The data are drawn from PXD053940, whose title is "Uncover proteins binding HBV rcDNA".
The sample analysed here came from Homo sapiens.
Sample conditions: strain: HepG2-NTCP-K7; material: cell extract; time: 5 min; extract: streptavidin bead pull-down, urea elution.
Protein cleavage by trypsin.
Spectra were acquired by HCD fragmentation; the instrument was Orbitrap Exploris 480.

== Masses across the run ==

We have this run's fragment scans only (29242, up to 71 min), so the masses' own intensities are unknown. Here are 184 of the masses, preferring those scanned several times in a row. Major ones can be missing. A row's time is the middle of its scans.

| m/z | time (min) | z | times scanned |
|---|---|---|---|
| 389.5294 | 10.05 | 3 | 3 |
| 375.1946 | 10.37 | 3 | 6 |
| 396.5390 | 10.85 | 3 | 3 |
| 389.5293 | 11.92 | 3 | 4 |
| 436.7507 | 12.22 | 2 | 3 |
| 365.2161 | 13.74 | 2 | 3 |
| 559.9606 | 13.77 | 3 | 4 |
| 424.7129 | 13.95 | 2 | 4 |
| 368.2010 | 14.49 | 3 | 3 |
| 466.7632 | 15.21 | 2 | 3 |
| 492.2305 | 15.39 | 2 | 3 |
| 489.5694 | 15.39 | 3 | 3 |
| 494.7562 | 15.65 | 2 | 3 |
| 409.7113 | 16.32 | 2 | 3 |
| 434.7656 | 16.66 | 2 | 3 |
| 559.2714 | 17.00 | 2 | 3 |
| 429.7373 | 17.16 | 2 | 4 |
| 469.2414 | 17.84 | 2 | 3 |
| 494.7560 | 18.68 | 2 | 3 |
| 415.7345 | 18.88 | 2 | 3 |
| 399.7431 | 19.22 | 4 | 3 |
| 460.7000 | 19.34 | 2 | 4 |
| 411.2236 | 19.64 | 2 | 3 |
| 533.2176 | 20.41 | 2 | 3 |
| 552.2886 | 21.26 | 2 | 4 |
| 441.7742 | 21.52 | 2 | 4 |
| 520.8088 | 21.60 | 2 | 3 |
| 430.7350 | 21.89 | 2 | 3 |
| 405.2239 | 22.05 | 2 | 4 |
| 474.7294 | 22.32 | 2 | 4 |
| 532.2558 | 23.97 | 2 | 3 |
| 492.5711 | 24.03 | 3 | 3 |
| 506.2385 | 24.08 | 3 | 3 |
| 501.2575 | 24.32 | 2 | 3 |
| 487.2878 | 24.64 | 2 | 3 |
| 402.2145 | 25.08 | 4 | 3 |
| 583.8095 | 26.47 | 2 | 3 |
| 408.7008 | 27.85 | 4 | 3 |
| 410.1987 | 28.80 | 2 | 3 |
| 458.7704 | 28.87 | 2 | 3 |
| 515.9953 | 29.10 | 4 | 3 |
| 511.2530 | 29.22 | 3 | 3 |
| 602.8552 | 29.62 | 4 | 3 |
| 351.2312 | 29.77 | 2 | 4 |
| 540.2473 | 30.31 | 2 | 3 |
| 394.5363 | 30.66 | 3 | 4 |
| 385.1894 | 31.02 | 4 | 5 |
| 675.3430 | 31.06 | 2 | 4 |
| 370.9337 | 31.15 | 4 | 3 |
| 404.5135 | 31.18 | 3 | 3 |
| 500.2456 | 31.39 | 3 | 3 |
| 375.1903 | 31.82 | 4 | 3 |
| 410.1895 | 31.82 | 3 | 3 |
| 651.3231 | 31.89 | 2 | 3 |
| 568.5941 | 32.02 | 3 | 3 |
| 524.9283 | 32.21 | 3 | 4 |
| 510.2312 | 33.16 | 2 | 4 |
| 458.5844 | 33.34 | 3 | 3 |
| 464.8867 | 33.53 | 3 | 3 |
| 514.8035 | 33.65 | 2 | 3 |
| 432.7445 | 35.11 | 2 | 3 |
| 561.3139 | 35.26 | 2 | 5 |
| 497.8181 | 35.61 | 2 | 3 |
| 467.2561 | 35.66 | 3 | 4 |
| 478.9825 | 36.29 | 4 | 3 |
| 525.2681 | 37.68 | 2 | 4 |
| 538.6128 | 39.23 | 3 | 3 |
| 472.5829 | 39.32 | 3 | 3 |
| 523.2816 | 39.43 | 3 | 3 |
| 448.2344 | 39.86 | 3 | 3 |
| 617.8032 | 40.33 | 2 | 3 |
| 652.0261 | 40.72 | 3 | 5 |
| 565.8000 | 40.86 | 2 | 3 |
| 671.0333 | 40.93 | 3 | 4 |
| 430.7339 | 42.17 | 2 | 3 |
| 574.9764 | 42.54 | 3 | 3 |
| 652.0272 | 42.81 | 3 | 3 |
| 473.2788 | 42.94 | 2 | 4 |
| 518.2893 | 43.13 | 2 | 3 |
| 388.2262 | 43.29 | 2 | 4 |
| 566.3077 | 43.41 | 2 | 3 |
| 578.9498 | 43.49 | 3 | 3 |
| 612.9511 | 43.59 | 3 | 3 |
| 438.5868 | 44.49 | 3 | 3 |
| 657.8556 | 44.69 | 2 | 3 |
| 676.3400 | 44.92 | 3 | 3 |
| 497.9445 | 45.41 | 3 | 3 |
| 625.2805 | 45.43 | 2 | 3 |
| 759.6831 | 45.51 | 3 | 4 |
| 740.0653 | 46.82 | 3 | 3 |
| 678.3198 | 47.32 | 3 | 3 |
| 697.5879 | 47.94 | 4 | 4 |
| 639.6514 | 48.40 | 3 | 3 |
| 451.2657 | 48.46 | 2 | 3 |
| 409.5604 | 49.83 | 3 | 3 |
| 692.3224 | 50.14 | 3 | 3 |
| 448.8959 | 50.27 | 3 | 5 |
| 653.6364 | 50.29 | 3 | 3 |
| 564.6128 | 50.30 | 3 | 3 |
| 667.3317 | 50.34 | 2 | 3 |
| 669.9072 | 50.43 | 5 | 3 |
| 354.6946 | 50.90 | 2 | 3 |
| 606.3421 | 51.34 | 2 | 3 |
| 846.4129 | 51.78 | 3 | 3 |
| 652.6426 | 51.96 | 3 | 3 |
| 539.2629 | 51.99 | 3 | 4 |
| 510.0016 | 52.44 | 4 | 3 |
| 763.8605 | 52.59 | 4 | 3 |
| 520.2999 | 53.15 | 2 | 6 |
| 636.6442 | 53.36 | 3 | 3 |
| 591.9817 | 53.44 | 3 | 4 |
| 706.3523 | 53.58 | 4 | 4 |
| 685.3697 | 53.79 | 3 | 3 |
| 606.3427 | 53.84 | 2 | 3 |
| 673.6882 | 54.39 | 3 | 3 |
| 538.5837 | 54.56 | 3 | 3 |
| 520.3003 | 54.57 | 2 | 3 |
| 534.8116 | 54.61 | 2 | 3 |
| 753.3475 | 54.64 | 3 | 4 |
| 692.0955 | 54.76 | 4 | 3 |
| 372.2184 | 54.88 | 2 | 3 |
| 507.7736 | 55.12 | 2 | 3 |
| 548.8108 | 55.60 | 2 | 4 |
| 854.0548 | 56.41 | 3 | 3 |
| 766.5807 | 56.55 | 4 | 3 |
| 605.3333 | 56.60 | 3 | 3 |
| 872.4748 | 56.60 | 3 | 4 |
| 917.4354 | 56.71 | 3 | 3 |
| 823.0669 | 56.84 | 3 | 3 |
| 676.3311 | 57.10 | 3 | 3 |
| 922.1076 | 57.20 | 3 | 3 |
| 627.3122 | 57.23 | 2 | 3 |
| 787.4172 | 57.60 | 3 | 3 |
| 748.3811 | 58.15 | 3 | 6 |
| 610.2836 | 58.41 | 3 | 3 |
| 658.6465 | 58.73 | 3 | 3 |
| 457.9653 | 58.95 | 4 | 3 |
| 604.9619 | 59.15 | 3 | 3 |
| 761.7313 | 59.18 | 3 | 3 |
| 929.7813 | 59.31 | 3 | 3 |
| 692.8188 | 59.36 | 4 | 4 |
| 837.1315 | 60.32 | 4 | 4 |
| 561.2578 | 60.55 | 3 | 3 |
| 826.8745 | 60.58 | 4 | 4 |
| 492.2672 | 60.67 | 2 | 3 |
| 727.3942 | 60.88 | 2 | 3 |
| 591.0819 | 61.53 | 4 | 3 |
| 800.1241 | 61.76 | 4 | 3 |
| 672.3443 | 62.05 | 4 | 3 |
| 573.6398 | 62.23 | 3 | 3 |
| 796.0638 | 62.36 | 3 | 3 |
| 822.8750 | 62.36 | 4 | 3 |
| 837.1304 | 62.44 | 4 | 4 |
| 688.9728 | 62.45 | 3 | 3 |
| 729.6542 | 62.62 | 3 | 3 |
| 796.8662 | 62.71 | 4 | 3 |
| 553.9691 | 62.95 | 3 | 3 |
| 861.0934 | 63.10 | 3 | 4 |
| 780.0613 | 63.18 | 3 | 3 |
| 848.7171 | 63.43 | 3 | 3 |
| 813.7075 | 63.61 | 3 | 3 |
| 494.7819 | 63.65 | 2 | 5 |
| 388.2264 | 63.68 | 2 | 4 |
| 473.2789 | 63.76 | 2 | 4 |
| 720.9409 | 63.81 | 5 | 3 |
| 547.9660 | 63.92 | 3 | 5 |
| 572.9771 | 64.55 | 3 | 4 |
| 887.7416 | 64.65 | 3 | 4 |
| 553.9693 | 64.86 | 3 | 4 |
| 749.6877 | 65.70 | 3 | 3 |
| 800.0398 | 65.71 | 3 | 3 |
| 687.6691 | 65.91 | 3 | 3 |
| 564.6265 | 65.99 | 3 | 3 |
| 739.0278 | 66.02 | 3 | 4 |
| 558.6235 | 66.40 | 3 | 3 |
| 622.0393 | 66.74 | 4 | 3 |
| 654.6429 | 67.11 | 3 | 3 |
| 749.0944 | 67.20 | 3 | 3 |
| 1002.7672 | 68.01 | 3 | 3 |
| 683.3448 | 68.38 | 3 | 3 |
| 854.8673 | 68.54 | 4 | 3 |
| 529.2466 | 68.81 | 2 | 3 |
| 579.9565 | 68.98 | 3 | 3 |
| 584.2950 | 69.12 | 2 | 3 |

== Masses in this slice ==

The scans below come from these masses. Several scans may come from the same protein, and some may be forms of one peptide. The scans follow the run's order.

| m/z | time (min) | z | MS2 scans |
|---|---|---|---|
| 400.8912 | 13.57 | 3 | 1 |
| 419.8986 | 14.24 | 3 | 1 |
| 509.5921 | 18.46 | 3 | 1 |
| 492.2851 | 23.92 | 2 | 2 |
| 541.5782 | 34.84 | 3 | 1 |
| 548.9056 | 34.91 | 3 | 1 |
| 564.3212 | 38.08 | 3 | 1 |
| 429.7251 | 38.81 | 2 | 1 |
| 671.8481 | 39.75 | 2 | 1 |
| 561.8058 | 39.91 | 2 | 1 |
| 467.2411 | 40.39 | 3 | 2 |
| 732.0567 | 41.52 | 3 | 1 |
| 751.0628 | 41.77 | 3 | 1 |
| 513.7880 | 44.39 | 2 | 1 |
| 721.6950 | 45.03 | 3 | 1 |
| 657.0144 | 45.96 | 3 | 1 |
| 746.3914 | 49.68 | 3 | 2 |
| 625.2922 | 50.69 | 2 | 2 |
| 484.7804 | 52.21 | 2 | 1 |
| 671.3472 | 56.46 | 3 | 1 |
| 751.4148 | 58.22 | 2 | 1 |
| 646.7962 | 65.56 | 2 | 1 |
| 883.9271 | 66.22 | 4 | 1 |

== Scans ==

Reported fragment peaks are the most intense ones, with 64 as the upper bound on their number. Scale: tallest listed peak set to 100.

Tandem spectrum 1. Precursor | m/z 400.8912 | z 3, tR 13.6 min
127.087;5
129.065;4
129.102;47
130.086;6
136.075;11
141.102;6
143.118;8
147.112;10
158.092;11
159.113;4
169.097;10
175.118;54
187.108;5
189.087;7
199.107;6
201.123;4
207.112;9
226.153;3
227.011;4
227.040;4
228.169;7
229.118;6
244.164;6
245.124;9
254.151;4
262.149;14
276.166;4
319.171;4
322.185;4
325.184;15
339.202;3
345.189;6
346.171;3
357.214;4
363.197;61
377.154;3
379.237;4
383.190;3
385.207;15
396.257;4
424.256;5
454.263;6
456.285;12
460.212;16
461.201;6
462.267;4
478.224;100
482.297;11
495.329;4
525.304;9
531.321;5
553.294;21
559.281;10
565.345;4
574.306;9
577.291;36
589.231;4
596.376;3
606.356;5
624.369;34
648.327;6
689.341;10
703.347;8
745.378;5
Peak labels:
175.118  y1
262.149  y2
363.197  y3
478.224  y4
577.291  y5
648.327  y6
745.378  y7
228.169  b2
456.285  b4
624.369  b6
158.092  y1-NH3
245.124  y2-NH3
345.189  y3-H2O
346.171  y3-NH3
460.212  y4-H2O
461.201  y4-NH3
559.281  y5-H2O
606.356  b6-H2O
596.376  a6
141.102  PA-CO internal
169.097  PA internal
189.087  TS internal
201.123  VE-CO internal
229.118  VE internal
339.202  KVE-H2O internal
357.214  KVE internal
383.190  PAVD internal
454.263  KVEP internal
Call: VKVEPAVDTSR
Posterior probability: 98%

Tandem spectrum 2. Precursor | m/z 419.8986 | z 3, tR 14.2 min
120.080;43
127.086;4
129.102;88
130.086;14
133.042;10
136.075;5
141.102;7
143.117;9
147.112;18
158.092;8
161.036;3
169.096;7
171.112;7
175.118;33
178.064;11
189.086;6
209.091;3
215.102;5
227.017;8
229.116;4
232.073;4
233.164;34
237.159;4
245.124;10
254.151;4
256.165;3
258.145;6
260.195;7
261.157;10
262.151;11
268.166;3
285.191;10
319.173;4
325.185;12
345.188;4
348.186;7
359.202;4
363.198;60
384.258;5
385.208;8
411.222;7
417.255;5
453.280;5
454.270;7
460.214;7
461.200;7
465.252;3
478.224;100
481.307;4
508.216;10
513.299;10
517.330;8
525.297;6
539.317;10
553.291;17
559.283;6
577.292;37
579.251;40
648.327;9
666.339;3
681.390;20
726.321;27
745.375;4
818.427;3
Relative to scan 1, the neutral mass is about 57.02 Da heavier. The peaks in common include that scan's y1, y2, y3, y4, y5, y6 and y7. Shifted by that mass: scan 1's b2 to 285.191, b4 to 513.299, b6 to 681.390.
Peak labels:
175.118  y1
262.151  y2
363.198  y3
478.224  y4
577.292  y5
648.327  y6
745.375  y7
285.191  b2
384.258  b3
513.299  b4
681.390  b6
158.092  y1-NH3
245.124  y2-NH3
345.188  y3-H2O
460.214  y4-H2O
461.200  y4-NH3
559.283  y5-H2O
268.166  b2-NH3
129.102  a1
141.102  PA-CO internal
143.117  AV-CO internal
169.096  PA internal
171.112  AV internal
189.086  TS internal
215.102  VD internal
229.116  VE internal
Call: (cam)-VKVEPAVDTSR
Posterior probability: 60%
Runners-up: VK(cam)VEPAVDTSR - 15%

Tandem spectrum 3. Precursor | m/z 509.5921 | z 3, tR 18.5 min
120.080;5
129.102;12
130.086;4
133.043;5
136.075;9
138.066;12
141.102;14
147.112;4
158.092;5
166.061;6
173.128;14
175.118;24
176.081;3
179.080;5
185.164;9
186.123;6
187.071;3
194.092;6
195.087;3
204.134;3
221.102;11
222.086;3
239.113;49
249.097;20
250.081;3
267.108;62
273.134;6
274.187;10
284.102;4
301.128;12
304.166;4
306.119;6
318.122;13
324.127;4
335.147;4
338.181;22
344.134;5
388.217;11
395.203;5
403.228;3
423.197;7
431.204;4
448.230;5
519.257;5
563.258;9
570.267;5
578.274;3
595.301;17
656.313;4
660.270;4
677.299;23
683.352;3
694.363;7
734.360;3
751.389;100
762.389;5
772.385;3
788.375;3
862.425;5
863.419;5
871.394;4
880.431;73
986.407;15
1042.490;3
Peak labels:
147.112  y1
204.134  y2
388.217  y4
519.257  y5
656.313  y6
1042.490  y10
772.385  b7
570.267  b10(2+)
129.102  y1-H2O
130.086  y1-NH3
186.123  y2-H2O
Call: K(cam)GEITGEVHMPSGK
Posterior probability: 20%
Runners-up: (cam)-KGEITGEVHMPSGK - 15%

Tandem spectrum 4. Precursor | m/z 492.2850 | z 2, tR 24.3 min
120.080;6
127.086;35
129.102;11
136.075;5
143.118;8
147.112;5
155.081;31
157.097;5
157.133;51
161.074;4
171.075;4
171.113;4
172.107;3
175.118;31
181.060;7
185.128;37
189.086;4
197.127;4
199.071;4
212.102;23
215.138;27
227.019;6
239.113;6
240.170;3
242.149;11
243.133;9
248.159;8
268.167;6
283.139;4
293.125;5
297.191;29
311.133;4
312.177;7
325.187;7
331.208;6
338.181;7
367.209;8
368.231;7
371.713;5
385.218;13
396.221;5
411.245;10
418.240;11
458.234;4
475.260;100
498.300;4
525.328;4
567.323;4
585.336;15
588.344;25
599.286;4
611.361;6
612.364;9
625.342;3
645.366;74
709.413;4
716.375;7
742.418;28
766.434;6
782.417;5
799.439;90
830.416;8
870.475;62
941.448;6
Peak labels:
175.118  y1
331.208  y3
418.240  y4
475.260  y5
588.344  y6
645.366  y7
742.418  y8
371.713  y8(2+)
799.439  y9
870.475  y10
185.128  b2
242.149  b3
396.221  b5
458.234  y5-NH3
782.417  y9-NH3
157.133  a2
368.231  a5
127.086  GP-CO internal
129.102  GV-CO internal
143.118  GL-CO internal
155.081  GP internal
157.097  GV internal
171.113  GL internal
212.102  GPG internal
268.167  PGL internal
283.139  AGPG internal
325.187  GPGL internal
Call: IAGPGLGSGVR
Posterior probability: 99%
Likely also present: LESGMQNMSIHTK [z=3] - y1 147.112, b2 243.133, y2 248.159, y3 385.218, y4 498.300, y5 585.336, y6 716.375, y7 830.416

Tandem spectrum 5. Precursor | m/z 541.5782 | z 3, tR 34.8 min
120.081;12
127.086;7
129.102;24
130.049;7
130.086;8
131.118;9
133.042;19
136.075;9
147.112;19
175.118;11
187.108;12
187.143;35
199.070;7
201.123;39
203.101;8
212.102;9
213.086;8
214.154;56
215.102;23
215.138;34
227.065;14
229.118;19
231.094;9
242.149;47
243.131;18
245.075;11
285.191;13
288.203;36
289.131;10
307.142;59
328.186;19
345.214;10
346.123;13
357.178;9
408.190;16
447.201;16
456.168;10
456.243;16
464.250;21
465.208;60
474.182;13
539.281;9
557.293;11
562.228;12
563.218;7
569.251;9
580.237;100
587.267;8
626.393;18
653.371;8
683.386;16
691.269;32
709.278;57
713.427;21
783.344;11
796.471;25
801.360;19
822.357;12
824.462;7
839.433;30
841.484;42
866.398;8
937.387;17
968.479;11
Peak labels:
147.112  y1
307.142  y2
408.190  y3
465.208  y4
580.237  y5
709.278  y6
822.357  y7
937.387  y8
215.102  b2
328.186  b3
456.243  b4
557.293  b5
801.360  b7
129.102  y1-H2O
130.086  y1-NH3
289.131  y2-H2O
447.201  y4-H2O
562.228  y5-H2O
691.269  y6-H2O
539.281  b5-H2O
783.344  b7-H2O
187.108  a2
201.123  DI-CO internal
214.154  IQ-CO internal
215.138  LE-CO internal
227.065  ED-H2O internal
229.118  DI internal
242.149  IQ internal
243.131  LE internal
245.075  ED internal
346.123  TED internal
357.178  DIQ internal
474.182  QTED internal
133.042  imm. C(cam)
Call: VDIQTEDLEDGTC(cam)K
Posterior probability: 99%

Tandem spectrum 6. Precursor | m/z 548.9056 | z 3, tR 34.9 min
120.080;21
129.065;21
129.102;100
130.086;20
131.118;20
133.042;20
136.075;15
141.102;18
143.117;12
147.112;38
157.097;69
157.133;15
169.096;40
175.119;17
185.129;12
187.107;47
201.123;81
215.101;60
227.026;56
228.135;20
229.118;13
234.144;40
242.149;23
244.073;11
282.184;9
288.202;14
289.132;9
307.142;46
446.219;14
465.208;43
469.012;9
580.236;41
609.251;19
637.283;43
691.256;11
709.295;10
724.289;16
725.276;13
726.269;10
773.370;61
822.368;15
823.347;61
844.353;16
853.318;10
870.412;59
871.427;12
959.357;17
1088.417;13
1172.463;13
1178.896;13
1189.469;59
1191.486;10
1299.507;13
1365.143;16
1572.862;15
Against scan 5, the neutral mass is about 21.98 Da heavier. Shared peaks include scan 5's b2, y1, y2, y4, y5 and y7. Shifted by that mass: scan 5's b7 to 823.347, y8 to 959.357.
Peak labels:
147.112  y1
307.142  y2
465.208  y4
580.236  y5
709.295  y6
822.368  y7
959.357  y8
1088.417  y9
1189.469  y10
215.101  b2
823.347  b7
129.102  y1-H2O
130.086  y1-NH3
289.132  y2-H2O
1299.507  y11-H2O
187.107  a2
133.042  imm. C(cam)
Call: VDIQTEDLEDGTC(cam)K with a sodium ion in place of a proton (+21.982 Da); the site is not settled
Posterior probability: 90%

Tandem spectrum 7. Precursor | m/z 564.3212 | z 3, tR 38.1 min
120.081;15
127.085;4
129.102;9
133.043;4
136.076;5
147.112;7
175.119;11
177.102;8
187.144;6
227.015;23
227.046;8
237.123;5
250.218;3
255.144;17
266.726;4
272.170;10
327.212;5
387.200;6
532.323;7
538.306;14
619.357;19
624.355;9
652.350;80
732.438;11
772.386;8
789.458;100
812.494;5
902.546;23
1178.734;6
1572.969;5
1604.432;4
Peak labels:
175.119  y1
272.170  y2
532.323  y4
619.357  y5
732.438  y6
789.458  y7
902.546  y8
327.212  b2
538.306  b4
652.350  b5
255.144  y2-NH3
772.386  b6-NH3
624.355  a5
120.081  imm. F
Call: (cam)-RLPNNHIGISFIPR
Posterior probability: 75%

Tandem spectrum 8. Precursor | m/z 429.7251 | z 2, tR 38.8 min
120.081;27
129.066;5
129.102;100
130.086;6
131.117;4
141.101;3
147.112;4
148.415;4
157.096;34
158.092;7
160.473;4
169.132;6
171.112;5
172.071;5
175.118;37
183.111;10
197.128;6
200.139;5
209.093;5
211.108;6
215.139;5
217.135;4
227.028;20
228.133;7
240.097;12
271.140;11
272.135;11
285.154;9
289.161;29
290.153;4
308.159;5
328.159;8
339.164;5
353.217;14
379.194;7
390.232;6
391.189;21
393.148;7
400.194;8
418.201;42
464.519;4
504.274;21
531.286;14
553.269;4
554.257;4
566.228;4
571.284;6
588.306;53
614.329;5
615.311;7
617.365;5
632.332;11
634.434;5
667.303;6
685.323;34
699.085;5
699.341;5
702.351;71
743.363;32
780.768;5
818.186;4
Peak labels:
175.118  y1
289.161  y2
418.201  y3
531.286  y4
588.306  y5
702.351  y6
157.096  b1
271.140  b2
328.159  b3
158.092  y1-NH3
272.135  y2-NH3
400.194  y3-H2O
571.284  y5-NH3
685.323  y6-NH3
667.303  b6-NH3
129.102  a1
171.112  GL internal
172.071  NG internal
285.154  NGL internal
Call: (carb)-LNGLENR
Posterior probability: 90%

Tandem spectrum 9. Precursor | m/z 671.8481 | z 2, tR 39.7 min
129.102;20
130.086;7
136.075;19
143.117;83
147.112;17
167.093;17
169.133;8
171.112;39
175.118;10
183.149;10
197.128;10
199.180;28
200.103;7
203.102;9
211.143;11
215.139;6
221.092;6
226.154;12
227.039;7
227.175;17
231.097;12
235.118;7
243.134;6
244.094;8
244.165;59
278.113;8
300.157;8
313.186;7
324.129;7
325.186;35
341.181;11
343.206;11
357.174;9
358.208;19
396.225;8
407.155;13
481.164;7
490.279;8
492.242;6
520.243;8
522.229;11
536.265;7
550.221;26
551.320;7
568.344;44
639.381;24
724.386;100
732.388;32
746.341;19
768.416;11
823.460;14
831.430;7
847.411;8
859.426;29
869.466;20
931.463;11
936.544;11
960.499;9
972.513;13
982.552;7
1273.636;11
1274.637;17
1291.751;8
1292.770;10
Peak labels:
175.118  y1
343.206  y3
490.279  y4
724.386  y6
823.460  y7
936.544  y8
221.092  b2
278.113  b3
407.155  b4
520.243  b5
492.242  a5
136.075  imm. Y
Call: YGGELVPHFPAR
Posterior probability: 99%

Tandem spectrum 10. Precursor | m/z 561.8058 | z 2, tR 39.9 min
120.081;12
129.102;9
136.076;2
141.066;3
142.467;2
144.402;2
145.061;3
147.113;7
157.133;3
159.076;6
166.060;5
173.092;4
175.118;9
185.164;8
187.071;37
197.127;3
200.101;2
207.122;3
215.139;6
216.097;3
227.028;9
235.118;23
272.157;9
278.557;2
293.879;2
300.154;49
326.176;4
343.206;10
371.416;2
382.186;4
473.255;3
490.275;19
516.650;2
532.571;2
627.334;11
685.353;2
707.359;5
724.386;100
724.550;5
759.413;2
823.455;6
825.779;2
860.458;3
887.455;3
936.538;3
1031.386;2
Against scan 9, the neutral mass is about 220.08 Da lighter. The peaks in common include that scan's y1, y3, y4, y6, y7 and y8. Moved by the same mass: scan 9's b4 to 187.071 (b2 here), b5 to 300.154 (b3 here).
Peak labels:
175.118  y1
343.206  y3
490.275  y4
627.334  y5
724.386  y6
823.455  y7
936.538  y8
187.071  b2
300.154  b3
707.359  y6-NH3
159.076  a2
272.157  a3
197.127  VP internal
207.122  PH-CO internal
235.118  PH internal
382.186  PHF internal
120.081  imm. F
Call: GELVPHFPAR
Posterior probability: 99%

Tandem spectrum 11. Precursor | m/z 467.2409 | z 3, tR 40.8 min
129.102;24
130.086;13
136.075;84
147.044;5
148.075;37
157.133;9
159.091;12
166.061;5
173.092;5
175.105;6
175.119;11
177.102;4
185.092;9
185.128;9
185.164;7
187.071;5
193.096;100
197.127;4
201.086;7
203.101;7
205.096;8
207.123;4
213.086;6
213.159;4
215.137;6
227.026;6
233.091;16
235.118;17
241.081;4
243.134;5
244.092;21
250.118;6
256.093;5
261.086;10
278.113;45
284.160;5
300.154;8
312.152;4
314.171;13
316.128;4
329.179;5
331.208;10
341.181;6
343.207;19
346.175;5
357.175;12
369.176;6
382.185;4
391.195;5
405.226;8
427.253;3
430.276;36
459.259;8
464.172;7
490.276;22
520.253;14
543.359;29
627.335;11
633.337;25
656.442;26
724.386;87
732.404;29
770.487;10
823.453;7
Compared with scan 9, this peptide measures about 57.02 Da heavier. The peaks in common include that scan's y1, y3, y4, y6 and y7. Moved by the same mass: scan 9's b2 to 278.113, b4 to 464.172.
Peak labels:
175.119  y1
343.207  y3
490.276  y4
627.335  y5
314.171  y5(2+)
724.386  y6
823.453  y7
278.113  b2
464.172  b4
520.253  b9-H2O(2+)
193.096  a1
250.118  a2
185.164  LV-CO internal
187.071  GE internal
197.127  VP internal
207.123  PH-CO internal
213.159  LV internal
215.137  EL-CO internal
235.118  PH internal
243.134  EL internal
244.092  GGE internal
300.154  GEL internal
357.175  GGEL internal
382.185  PHF internal
136.075  imm. Y
Call: (cam)-YGGELVPHFPAR
Posterior probability: 65%

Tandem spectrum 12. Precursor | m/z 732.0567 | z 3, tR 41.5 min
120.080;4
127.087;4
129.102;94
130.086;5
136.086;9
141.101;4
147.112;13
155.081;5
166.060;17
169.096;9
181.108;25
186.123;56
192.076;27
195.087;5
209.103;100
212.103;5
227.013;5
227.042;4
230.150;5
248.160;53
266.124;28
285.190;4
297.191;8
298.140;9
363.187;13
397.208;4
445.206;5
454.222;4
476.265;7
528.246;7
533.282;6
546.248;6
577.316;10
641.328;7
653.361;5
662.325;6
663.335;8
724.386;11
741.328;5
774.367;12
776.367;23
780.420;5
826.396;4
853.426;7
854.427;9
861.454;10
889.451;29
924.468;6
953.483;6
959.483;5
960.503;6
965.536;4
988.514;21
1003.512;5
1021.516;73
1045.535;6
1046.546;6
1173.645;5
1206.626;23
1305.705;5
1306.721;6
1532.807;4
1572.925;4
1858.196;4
Peak labels:
147.112  y1
248.160  y2
363.187  y3
476.265  y4
577.316  y5
724.386  y6
853.426  y7
924.468  y8
1021.516  y9
1206.626  y11
1305.705  y12
653.361  y12(2+)
209.103  b2
266.124  b3
533.282  b6
662.325  b7
776.367  b9
889.451  b10
988.514  b11
1045.535  b12
1173.645  b13
129.102  y1-H2O
130.086  y1-NH3
230.150  y2-H2O
454.222  y8-NH3(2+)
1003.512  y9-H2O
181.108  a2
861.454  a10
127.087  GP-CO internal
141.101  PA-CO internal
155.081  GP internal
169.096  PA internal
186.123  GK internal
195.087  HG internal
212.103  GPG internal
285.190  VGK internal
297.191  KPA internal
298.140  PAE internal
397.208  PGLE internal
445.206  PAEF internal
120.080  imm. F
1046.546  b12 isotope
Call: AHGPGLEGGLVGKPAEFTIDTK
Posterior probability: 99%

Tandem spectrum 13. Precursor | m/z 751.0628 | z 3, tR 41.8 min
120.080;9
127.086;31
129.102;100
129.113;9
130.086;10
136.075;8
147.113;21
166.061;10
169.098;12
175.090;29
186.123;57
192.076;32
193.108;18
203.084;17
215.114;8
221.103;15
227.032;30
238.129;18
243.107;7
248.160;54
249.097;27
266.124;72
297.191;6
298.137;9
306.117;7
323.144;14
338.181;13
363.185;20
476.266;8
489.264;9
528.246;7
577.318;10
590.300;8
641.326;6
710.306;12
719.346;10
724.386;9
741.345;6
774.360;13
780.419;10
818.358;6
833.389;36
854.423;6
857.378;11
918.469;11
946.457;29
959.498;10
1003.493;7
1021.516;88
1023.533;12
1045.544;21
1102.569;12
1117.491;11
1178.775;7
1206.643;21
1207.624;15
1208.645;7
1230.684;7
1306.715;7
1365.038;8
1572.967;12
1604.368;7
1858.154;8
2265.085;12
Peak labels:
147.113  y1
248.160  y2
363.185  y3
476.266  y4
577.318  y5
724.386  y6
1021.516  y9
1206.643  y11
266.124  b2
323.144  b3
590.300  b6
719.346  b7
833.389  b9
946.457  b10
1045.544  b11
1102.569  b12
129.102  y1-H2O
130.086  y1-NH3
1003.493  y9-H2O
238.129  a2
169.098  PA internal
186.123  GK internal
297.191  KPA internal
298.137  PAE internal
120.080  imm. F
Call: (cam)-AHGPGLEGGLVGKPAEFTIDTK
Posterior probability: 45%
Runners-up: AH(cam)GPGLEGGLVGKPAEFTIDTK - 25%

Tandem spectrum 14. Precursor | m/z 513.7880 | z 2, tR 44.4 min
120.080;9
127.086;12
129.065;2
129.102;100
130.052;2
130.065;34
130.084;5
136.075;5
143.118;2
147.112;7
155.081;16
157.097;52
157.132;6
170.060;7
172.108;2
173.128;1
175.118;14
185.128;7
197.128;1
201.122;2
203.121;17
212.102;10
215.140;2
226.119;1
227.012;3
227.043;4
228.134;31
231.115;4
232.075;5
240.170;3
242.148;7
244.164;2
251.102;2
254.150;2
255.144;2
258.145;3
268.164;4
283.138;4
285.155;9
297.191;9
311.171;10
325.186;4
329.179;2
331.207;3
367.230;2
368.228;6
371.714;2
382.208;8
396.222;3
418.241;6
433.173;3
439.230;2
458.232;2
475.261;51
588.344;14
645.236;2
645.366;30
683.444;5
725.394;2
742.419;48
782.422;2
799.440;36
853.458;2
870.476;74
Against scan 4, the neutral mass is about 43.01 Da heavier. Shared peaks include scan 4's y4, y5, y6, y7, y8, y8(2+), y9 and y10. Moved by the same mass: scan 4's b2 to 228.134, b3 to 285.155, b5 to 439.230.
Peak labels:
175.118  y1
331.207  y3
418.241  y4
475.261  y5
588.344  y6
645.366  y7
742.419  y8
371.714  y8(2+)
799.440  y9
870.476  y10
157.097  b1
228.134  b2
285.155  b3
382.208  b4
439.230  b5
458.232  y5-NH3
725.394  y8-NH3
129.102  a1
127.086  GP-CO internal
129.065  AG internal
155.081  GP internal
212.102  GPG internal
226.119  AGP internal
258.145  LGS internal
268.164  PGL internal
283.138  AGPG internal
325.186  GPGL internal
Call: (carb)-IAGPGLGSGVR
Posterior probability: 90%

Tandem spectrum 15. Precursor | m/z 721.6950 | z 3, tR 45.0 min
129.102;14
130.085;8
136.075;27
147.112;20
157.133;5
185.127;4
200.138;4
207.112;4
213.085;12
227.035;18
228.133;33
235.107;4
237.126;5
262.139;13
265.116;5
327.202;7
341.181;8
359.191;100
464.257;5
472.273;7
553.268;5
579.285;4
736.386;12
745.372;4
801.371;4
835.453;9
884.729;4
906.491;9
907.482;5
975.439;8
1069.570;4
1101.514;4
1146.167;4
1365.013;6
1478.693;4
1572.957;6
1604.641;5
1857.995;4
Peak labels:
147.112  y1
262.139  y2
359.191  y3
472.273  y4
736.386  y6
835.453  y7
906.491  y8
228.133  b2
327.202  b3
464.257  b4
579.285  b5
129.102  y1-H2O
130.085  y1-NH3
341.181  y3-H2O
200.138  a2
207.112  YA-CO internal
213.085  PD internal
235.107  YA internal
265.116  TY internal
136.075  imm. Y
Call: (carb)-AIVHDNKDGTYAVTYIPDK
Posterior probability: 90%

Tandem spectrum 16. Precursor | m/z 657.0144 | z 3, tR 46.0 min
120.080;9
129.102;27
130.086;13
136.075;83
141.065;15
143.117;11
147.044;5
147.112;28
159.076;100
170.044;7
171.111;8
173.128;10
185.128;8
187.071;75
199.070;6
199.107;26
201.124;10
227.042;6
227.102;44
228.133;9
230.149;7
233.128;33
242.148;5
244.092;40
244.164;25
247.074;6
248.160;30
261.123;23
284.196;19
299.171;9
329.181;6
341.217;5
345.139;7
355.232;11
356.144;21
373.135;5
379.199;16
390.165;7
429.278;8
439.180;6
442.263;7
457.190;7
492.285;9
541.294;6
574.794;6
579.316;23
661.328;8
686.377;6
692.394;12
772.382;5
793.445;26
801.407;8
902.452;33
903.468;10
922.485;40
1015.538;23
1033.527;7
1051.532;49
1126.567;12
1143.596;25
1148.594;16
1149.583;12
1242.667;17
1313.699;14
Peak labels:
147.112  y1
244.164  y2
429.278  y4
686.377  y6
801.407  y7
902.452  y8
1015.538  y9
1143.596  y10
1242.667  y11
1313.699  y12
187.071  b2
244.092  b3
373.135  b4
129.102  y1-H2O
130.086  y1-NH3
355.232  y3-NH3
541.294  y5-NH3
1126.567  y10-NH3
159.076  a2
345.139  a4
284.196  GLL internal
299.171  AVQ internal
341.217  VQI internal
442.263  VQIT internal
Call: DAGEGLLAVQITDQEGKPK
Posterior probability: 99%

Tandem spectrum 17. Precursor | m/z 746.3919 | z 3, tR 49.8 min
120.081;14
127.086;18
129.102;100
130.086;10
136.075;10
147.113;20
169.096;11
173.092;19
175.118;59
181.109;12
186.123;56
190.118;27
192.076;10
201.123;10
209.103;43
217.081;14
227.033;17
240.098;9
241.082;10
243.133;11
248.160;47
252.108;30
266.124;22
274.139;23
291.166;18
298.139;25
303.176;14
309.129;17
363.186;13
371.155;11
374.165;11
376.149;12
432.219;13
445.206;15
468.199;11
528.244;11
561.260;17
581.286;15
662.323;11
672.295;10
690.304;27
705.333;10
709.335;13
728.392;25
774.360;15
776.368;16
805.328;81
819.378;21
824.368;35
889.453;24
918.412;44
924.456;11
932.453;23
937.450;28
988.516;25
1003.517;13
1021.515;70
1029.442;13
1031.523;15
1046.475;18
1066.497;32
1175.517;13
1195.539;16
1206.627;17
Peak labels: no ion series assigned
Call: unknown

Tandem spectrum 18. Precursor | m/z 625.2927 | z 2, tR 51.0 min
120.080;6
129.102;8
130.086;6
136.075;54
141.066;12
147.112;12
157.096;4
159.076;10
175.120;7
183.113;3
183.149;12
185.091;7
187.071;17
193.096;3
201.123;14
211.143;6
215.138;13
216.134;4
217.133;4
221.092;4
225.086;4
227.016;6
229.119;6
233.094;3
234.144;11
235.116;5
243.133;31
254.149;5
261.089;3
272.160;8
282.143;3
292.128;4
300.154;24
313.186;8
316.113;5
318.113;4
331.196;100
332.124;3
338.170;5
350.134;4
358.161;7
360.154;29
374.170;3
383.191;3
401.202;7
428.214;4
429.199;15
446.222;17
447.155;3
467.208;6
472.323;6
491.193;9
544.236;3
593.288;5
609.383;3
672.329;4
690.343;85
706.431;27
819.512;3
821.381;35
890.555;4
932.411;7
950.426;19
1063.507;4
Peak labels:
147.112  y1
234.144  y2
331.196  y3
446.222  y4
593.288  y5
690.343  y6
821.381  y7
950.426  y8
1063.507  y9
187.071  b2
300.154  b3
429.199  b4
129.102  y1-H2O
130.086  y1-NH3
216.134  y2-H2O
313.186  y3-H2O
428.214  y4-H2O
672.329  y6-H2O
932.411  y8-H2O
467.208  y8-NH3(2+)
282.143  b3-H2O
159.076  a2
272.160  a3
401.202  a4
157.096  PS-CO internal
185.091  PS internal
201.123  DI-CO internal
215.138  IE-CO internal
229.119  DI internal
233.094  EM-CO internal
243.133  IE internal
261.089  EM internal
358.161  DIE internal
360.154  PFD internal
491.193  MPFD internal
544.236  PFDPS internal
120.080  imm. F
Call: ADIEMPFDPSK
Posterior probability: 99%

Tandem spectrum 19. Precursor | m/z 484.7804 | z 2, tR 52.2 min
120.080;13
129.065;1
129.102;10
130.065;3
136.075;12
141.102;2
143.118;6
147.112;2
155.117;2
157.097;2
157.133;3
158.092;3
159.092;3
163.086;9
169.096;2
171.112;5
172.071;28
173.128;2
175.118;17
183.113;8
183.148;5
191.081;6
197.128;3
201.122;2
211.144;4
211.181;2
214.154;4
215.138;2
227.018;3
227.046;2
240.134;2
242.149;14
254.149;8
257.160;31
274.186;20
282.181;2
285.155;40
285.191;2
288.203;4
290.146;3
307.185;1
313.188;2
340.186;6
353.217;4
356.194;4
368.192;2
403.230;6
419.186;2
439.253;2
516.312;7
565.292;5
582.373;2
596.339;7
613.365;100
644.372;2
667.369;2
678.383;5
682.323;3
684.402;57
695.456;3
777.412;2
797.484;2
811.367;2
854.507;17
Peak labels:
175.118  y1
274.186  y2
403.230  y3
516.312  y4
613.365  y5
307.185  y5(2+)
684.402  y6
797.484  y7
854.507  y8
172.071  b2
285.155  b3
356.194  b4
158.092  y1-NH3
596.339  y5-NH3
667.369  y6-NH3
257.160  a3
141.102  AP-CO internal
143.118  GL-CO internal
169.096  AP internal
171.112  GL internal
183.148  PL-CO internal
211.144  PL internal
242.149  GLA internal
282.181  LAP internal
340.186  PLE internal
439.253  PLEV internal
Call: (carb)-AGLAPLEVR
Posterior probability: 90%

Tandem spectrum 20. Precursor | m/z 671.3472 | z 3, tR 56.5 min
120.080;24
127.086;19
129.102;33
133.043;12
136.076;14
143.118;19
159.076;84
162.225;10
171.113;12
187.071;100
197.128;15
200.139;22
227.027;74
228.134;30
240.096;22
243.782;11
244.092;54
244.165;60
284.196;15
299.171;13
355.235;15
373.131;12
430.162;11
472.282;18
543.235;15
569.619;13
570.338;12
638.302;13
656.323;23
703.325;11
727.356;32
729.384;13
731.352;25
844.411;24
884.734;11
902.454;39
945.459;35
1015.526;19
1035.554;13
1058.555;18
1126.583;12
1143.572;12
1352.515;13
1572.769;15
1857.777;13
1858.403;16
Relative to scan 16, this peptide measures about 43.00 Da heavier. The peaks in common include scan 16's b2, b3, b4 and y2. Moved by the same mass: that scan's y4 to 472.282, y6 to 729.384, y7 to 844.411, y8 to 945.459.
Peak labels:
244.165  y2
472.282  y4
729.384  y6
844.411  y7
945.459  y8
187.071  b2
244.092  b3
373.131  b4
543.235  b6
656.323  b7
727.356  b8
129.102  y1-H2O
228.134  y4-NH3(2+)
159.076  a2
143.118  GL-CO internal
171.113  GL internal
284.196  GLL internal
299.171  AVQ internal
355.235  GLLA internal
Call: DAGEGLLAVQITDQEGK(carb)PK
Posterior probability: 90%

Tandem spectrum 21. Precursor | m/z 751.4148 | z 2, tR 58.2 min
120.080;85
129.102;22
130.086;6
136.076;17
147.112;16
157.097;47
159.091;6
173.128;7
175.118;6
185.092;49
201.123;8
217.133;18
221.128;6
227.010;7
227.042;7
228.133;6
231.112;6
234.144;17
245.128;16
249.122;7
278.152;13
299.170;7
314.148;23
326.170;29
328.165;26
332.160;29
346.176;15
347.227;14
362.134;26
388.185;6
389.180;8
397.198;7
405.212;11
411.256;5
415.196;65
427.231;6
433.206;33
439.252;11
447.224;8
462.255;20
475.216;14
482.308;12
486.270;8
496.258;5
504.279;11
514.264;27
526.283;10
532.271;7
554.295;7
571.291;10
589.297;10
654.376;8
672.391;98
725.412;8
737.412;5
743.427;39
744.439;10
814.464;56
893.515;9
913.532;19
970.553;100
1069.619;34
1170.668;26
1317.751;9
Peak labels:
147.112  y1
234.144  y2
347.227  y3
462.255  y4
672.391  y6
743.427  y7
814.464  y8
913.532  y9
970.553  y10
1069.619  y11
1170.668  y12
185.092  b2
332.160  b3
433.206  b4
532.271  b5
589.297  b6
129.102  y1-H2O
130.086  y1-NH3
654.376  y6-H2O
725.412  y7-H2O
314.148  b3-H2O
415.196  b4-H2O
514.264  b5-H2O
571.291  b6-H2O
157.097  a2
405.212  a4
504.279  a5
173.128  TV-CO internal
201.123  TV internal
217.133  PF-CO internal
221.128  FT-CO internal
228.133  GVA internal
231.112  FT-H2O internal
245.128  PF internal
249.122  FT internal
299.170  GVAA internal
326.170  PLD internal
328.165  PFT-H2O internal
346.176  PFT internal
439.252  PLDL internal
526.283  PLDLS internal
120.080  imm. F
Call: SPFTVGVAAPLDLSK
Posterior probability: 99%

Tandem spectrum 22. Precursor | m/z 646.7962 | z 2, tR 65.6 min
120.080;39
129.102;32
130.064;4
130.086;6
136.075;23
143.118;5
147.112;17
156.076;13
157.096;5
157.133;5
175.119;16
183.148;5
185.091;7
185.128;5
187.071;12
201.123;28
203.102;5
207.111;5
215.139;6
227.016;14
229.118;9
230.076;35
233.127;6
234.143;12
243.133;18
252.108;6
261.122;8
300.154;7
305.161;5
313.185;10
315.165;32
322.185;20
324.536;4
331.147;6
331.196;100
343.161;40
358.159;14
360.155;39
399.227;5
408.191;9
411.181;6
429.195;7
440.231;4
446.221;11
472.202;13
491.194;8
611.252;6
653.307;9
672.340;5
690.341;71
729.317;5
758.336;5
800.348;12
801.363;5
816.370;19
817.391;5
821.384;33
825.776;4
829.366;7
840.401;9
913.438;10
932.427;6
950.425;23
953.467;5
Relative to scan 18, the neutral mass is about 43.01 Da heavier. Recurring here: that scan's y1, y2, y3, y4, y6, y7 and y8. Moved by the same mass: that scan's b2 to 230.076, b3 to 343.161, b4 to 472.202.
Peak labels:
147.112  y1
234.143  y2
331.196  y3
446.221  y4
690.341  y6
821.384  y7
950.425  y8
230.076  b2
343.161  b3
472.202  b4
129.102  y1-H2O
130.086  y1-NH3
313.185  y3-H2O
429.195  y4-NH3
672.340  y6-H2O
315.165  a3
157.096  PS-CO internal
185.091  PS internal
201.123  DI-CO internal
215.139  IE-CO internal
229.118  DI internal
243.133  IE internal
358.159  DIE internal
360.155  PFD internal
491.194  MPFD internal
120.080  imm. F
Call: (carb)-ADIEMPFDPSK
Posterior probability: 90%

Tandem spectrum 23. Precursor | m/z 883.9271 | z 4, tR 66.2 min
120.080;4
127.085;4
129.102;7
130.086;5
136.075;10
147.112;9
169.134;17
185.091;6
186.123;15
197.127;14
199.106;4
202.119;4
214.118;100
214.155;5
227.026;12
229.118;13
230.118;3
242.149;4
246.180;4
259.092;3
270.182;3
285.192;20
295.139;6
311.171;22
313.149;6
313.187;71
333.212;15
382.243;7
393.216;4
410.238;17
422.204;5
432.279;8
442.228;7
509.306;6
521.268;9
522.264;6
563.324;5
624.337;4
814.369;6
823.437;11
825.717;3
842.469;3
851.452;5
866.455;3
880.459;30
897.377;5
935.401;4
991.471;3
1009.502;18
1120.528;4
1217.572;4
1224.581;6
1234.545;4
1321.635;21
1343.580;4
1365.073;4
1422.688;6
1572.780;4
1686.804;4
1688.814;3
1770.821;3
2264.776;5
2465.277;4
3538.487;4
Peak labels:
147.112  y1
246.180  y2
333.212  y3
432.279  y4
563.324  y5
823.437  y7
880.459  y8
1009.502  y9
1224.581  y11
1321.635  y12
1422.688  y13
1686.804  y15
214.118  b2
313.187  b3
442.228  b4
851.452  b8
129.102  y1-H2O
130.086  y1-NH3
1120.528  y10-NH3
521.268  b5-H2O
186.123  a2
285.192  a3
169.134  PV-CO internal
185.091  PS internal
197.127  PV internal
199.106  TP internal
229.118  VE internal
295.139  PSQ-H2O internal
311.171  PVN internal
313.149  PSQ internal
410.238  PVNV internal
509.306  PVNVV internal
624.337  PVNVVD internal
136.075  imm. Y
Call: (carb)-GLVEPVNVVDNGDGTHTVTYTPSQEGPYMVSVK
Posterior probability: 90%

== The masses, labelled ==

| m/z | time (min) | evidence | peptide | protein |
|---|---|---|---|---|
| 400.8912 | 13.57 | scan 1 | VKVEPAVDTSR | FLNB |
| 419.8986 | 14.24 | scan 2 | (cam)-VKVEPAVDTSR (uncertain) | FLNB, if the peptide is right |
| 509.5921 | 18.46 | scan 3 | K(cam)GEITGEVHMPSGK (only a guess) | FLNB, if the peptide is right |
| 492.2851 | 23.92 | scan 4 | IAGPGLGSGVR | FLNB |
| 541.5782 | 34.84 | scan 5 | VDIQTEDLEDGTC(cam)K | FLNB |
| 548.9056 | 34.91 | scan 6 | VDIQTEDLEDGTC(cam)K and a sodium ion in place of a proton (+21.982 Da), position not fixed by the fragments | FLNB |
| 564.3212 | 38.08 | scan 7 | (cam)-RLPNNHIGISFIPR (uncertain) | FLNB, if the peptide is right |
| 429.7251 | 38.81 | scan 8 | (carb)-LNGLENR | FLNB |
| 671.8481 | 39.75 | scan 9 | YGGELVPHFPAR | FLNB |
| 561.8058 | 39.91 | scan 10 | GELVPHFPAR | FLNB |
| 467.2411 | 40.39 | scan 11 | (cam)-YGGELVPHFPAR (uncertain) | FLNB, if the peptide is right |
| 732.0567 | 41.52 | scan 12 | AHGPGLEGGLVGKPAEFTIDTK | FLNB |
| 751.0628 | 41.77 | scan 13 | (cam)-AHGPGLEGGLVGKPAEFTIDTK (only a guess) | FLNB, if the peptide is right |
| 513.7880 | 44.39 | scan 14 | (carb)-IAGPGLGSGVR | FLNB |
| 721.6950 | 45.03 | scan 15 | (carb)-AIVHDNKDGTYAVTYIPDK | FLNB |
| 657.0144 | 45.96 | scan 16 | DAGEGLLAVQITDQEGKPK | FLNB |
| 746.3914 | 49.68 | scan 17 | unknown | - |
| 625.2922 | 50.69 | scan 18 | ADIEMPFDPSK | FLNB |
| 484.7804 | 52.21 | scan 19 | (carb)-AGLAPLEVR | FLNB |
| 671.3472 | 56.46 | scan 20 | DAGEGLLAVQITDQEGK(carb)PK | FLNB |
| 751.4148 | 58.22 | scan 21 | SPFTVGVAAPLDLSK | FLNB |
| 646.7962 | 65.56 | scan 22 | (carb)-ADIEMPFDPSK | FLNB |
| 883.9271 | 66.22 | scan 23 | (carb)-GLVEPVNVVDNGDGTHTVTYTPSQEGPYMVSVK | FLNB |

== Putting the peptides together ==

- Scans 1, 4, 5, 6, 8, 9, 10, 12, 14, 15, 16, 18, 19, 20, 21, 22 and 23: 13 peptides of Filamin-B (FLNB, O75369). These scans cover residues 932-946, 949-955, 1045-1066, 1125-1135, 1208-1230, 1426-1436, 1450-1458, 1464-1496, 1546-1564, 1566-1584 and 2045-2058 of its 2602 residues. Scans 2, 3, 7, 11 and 13 may belong here too.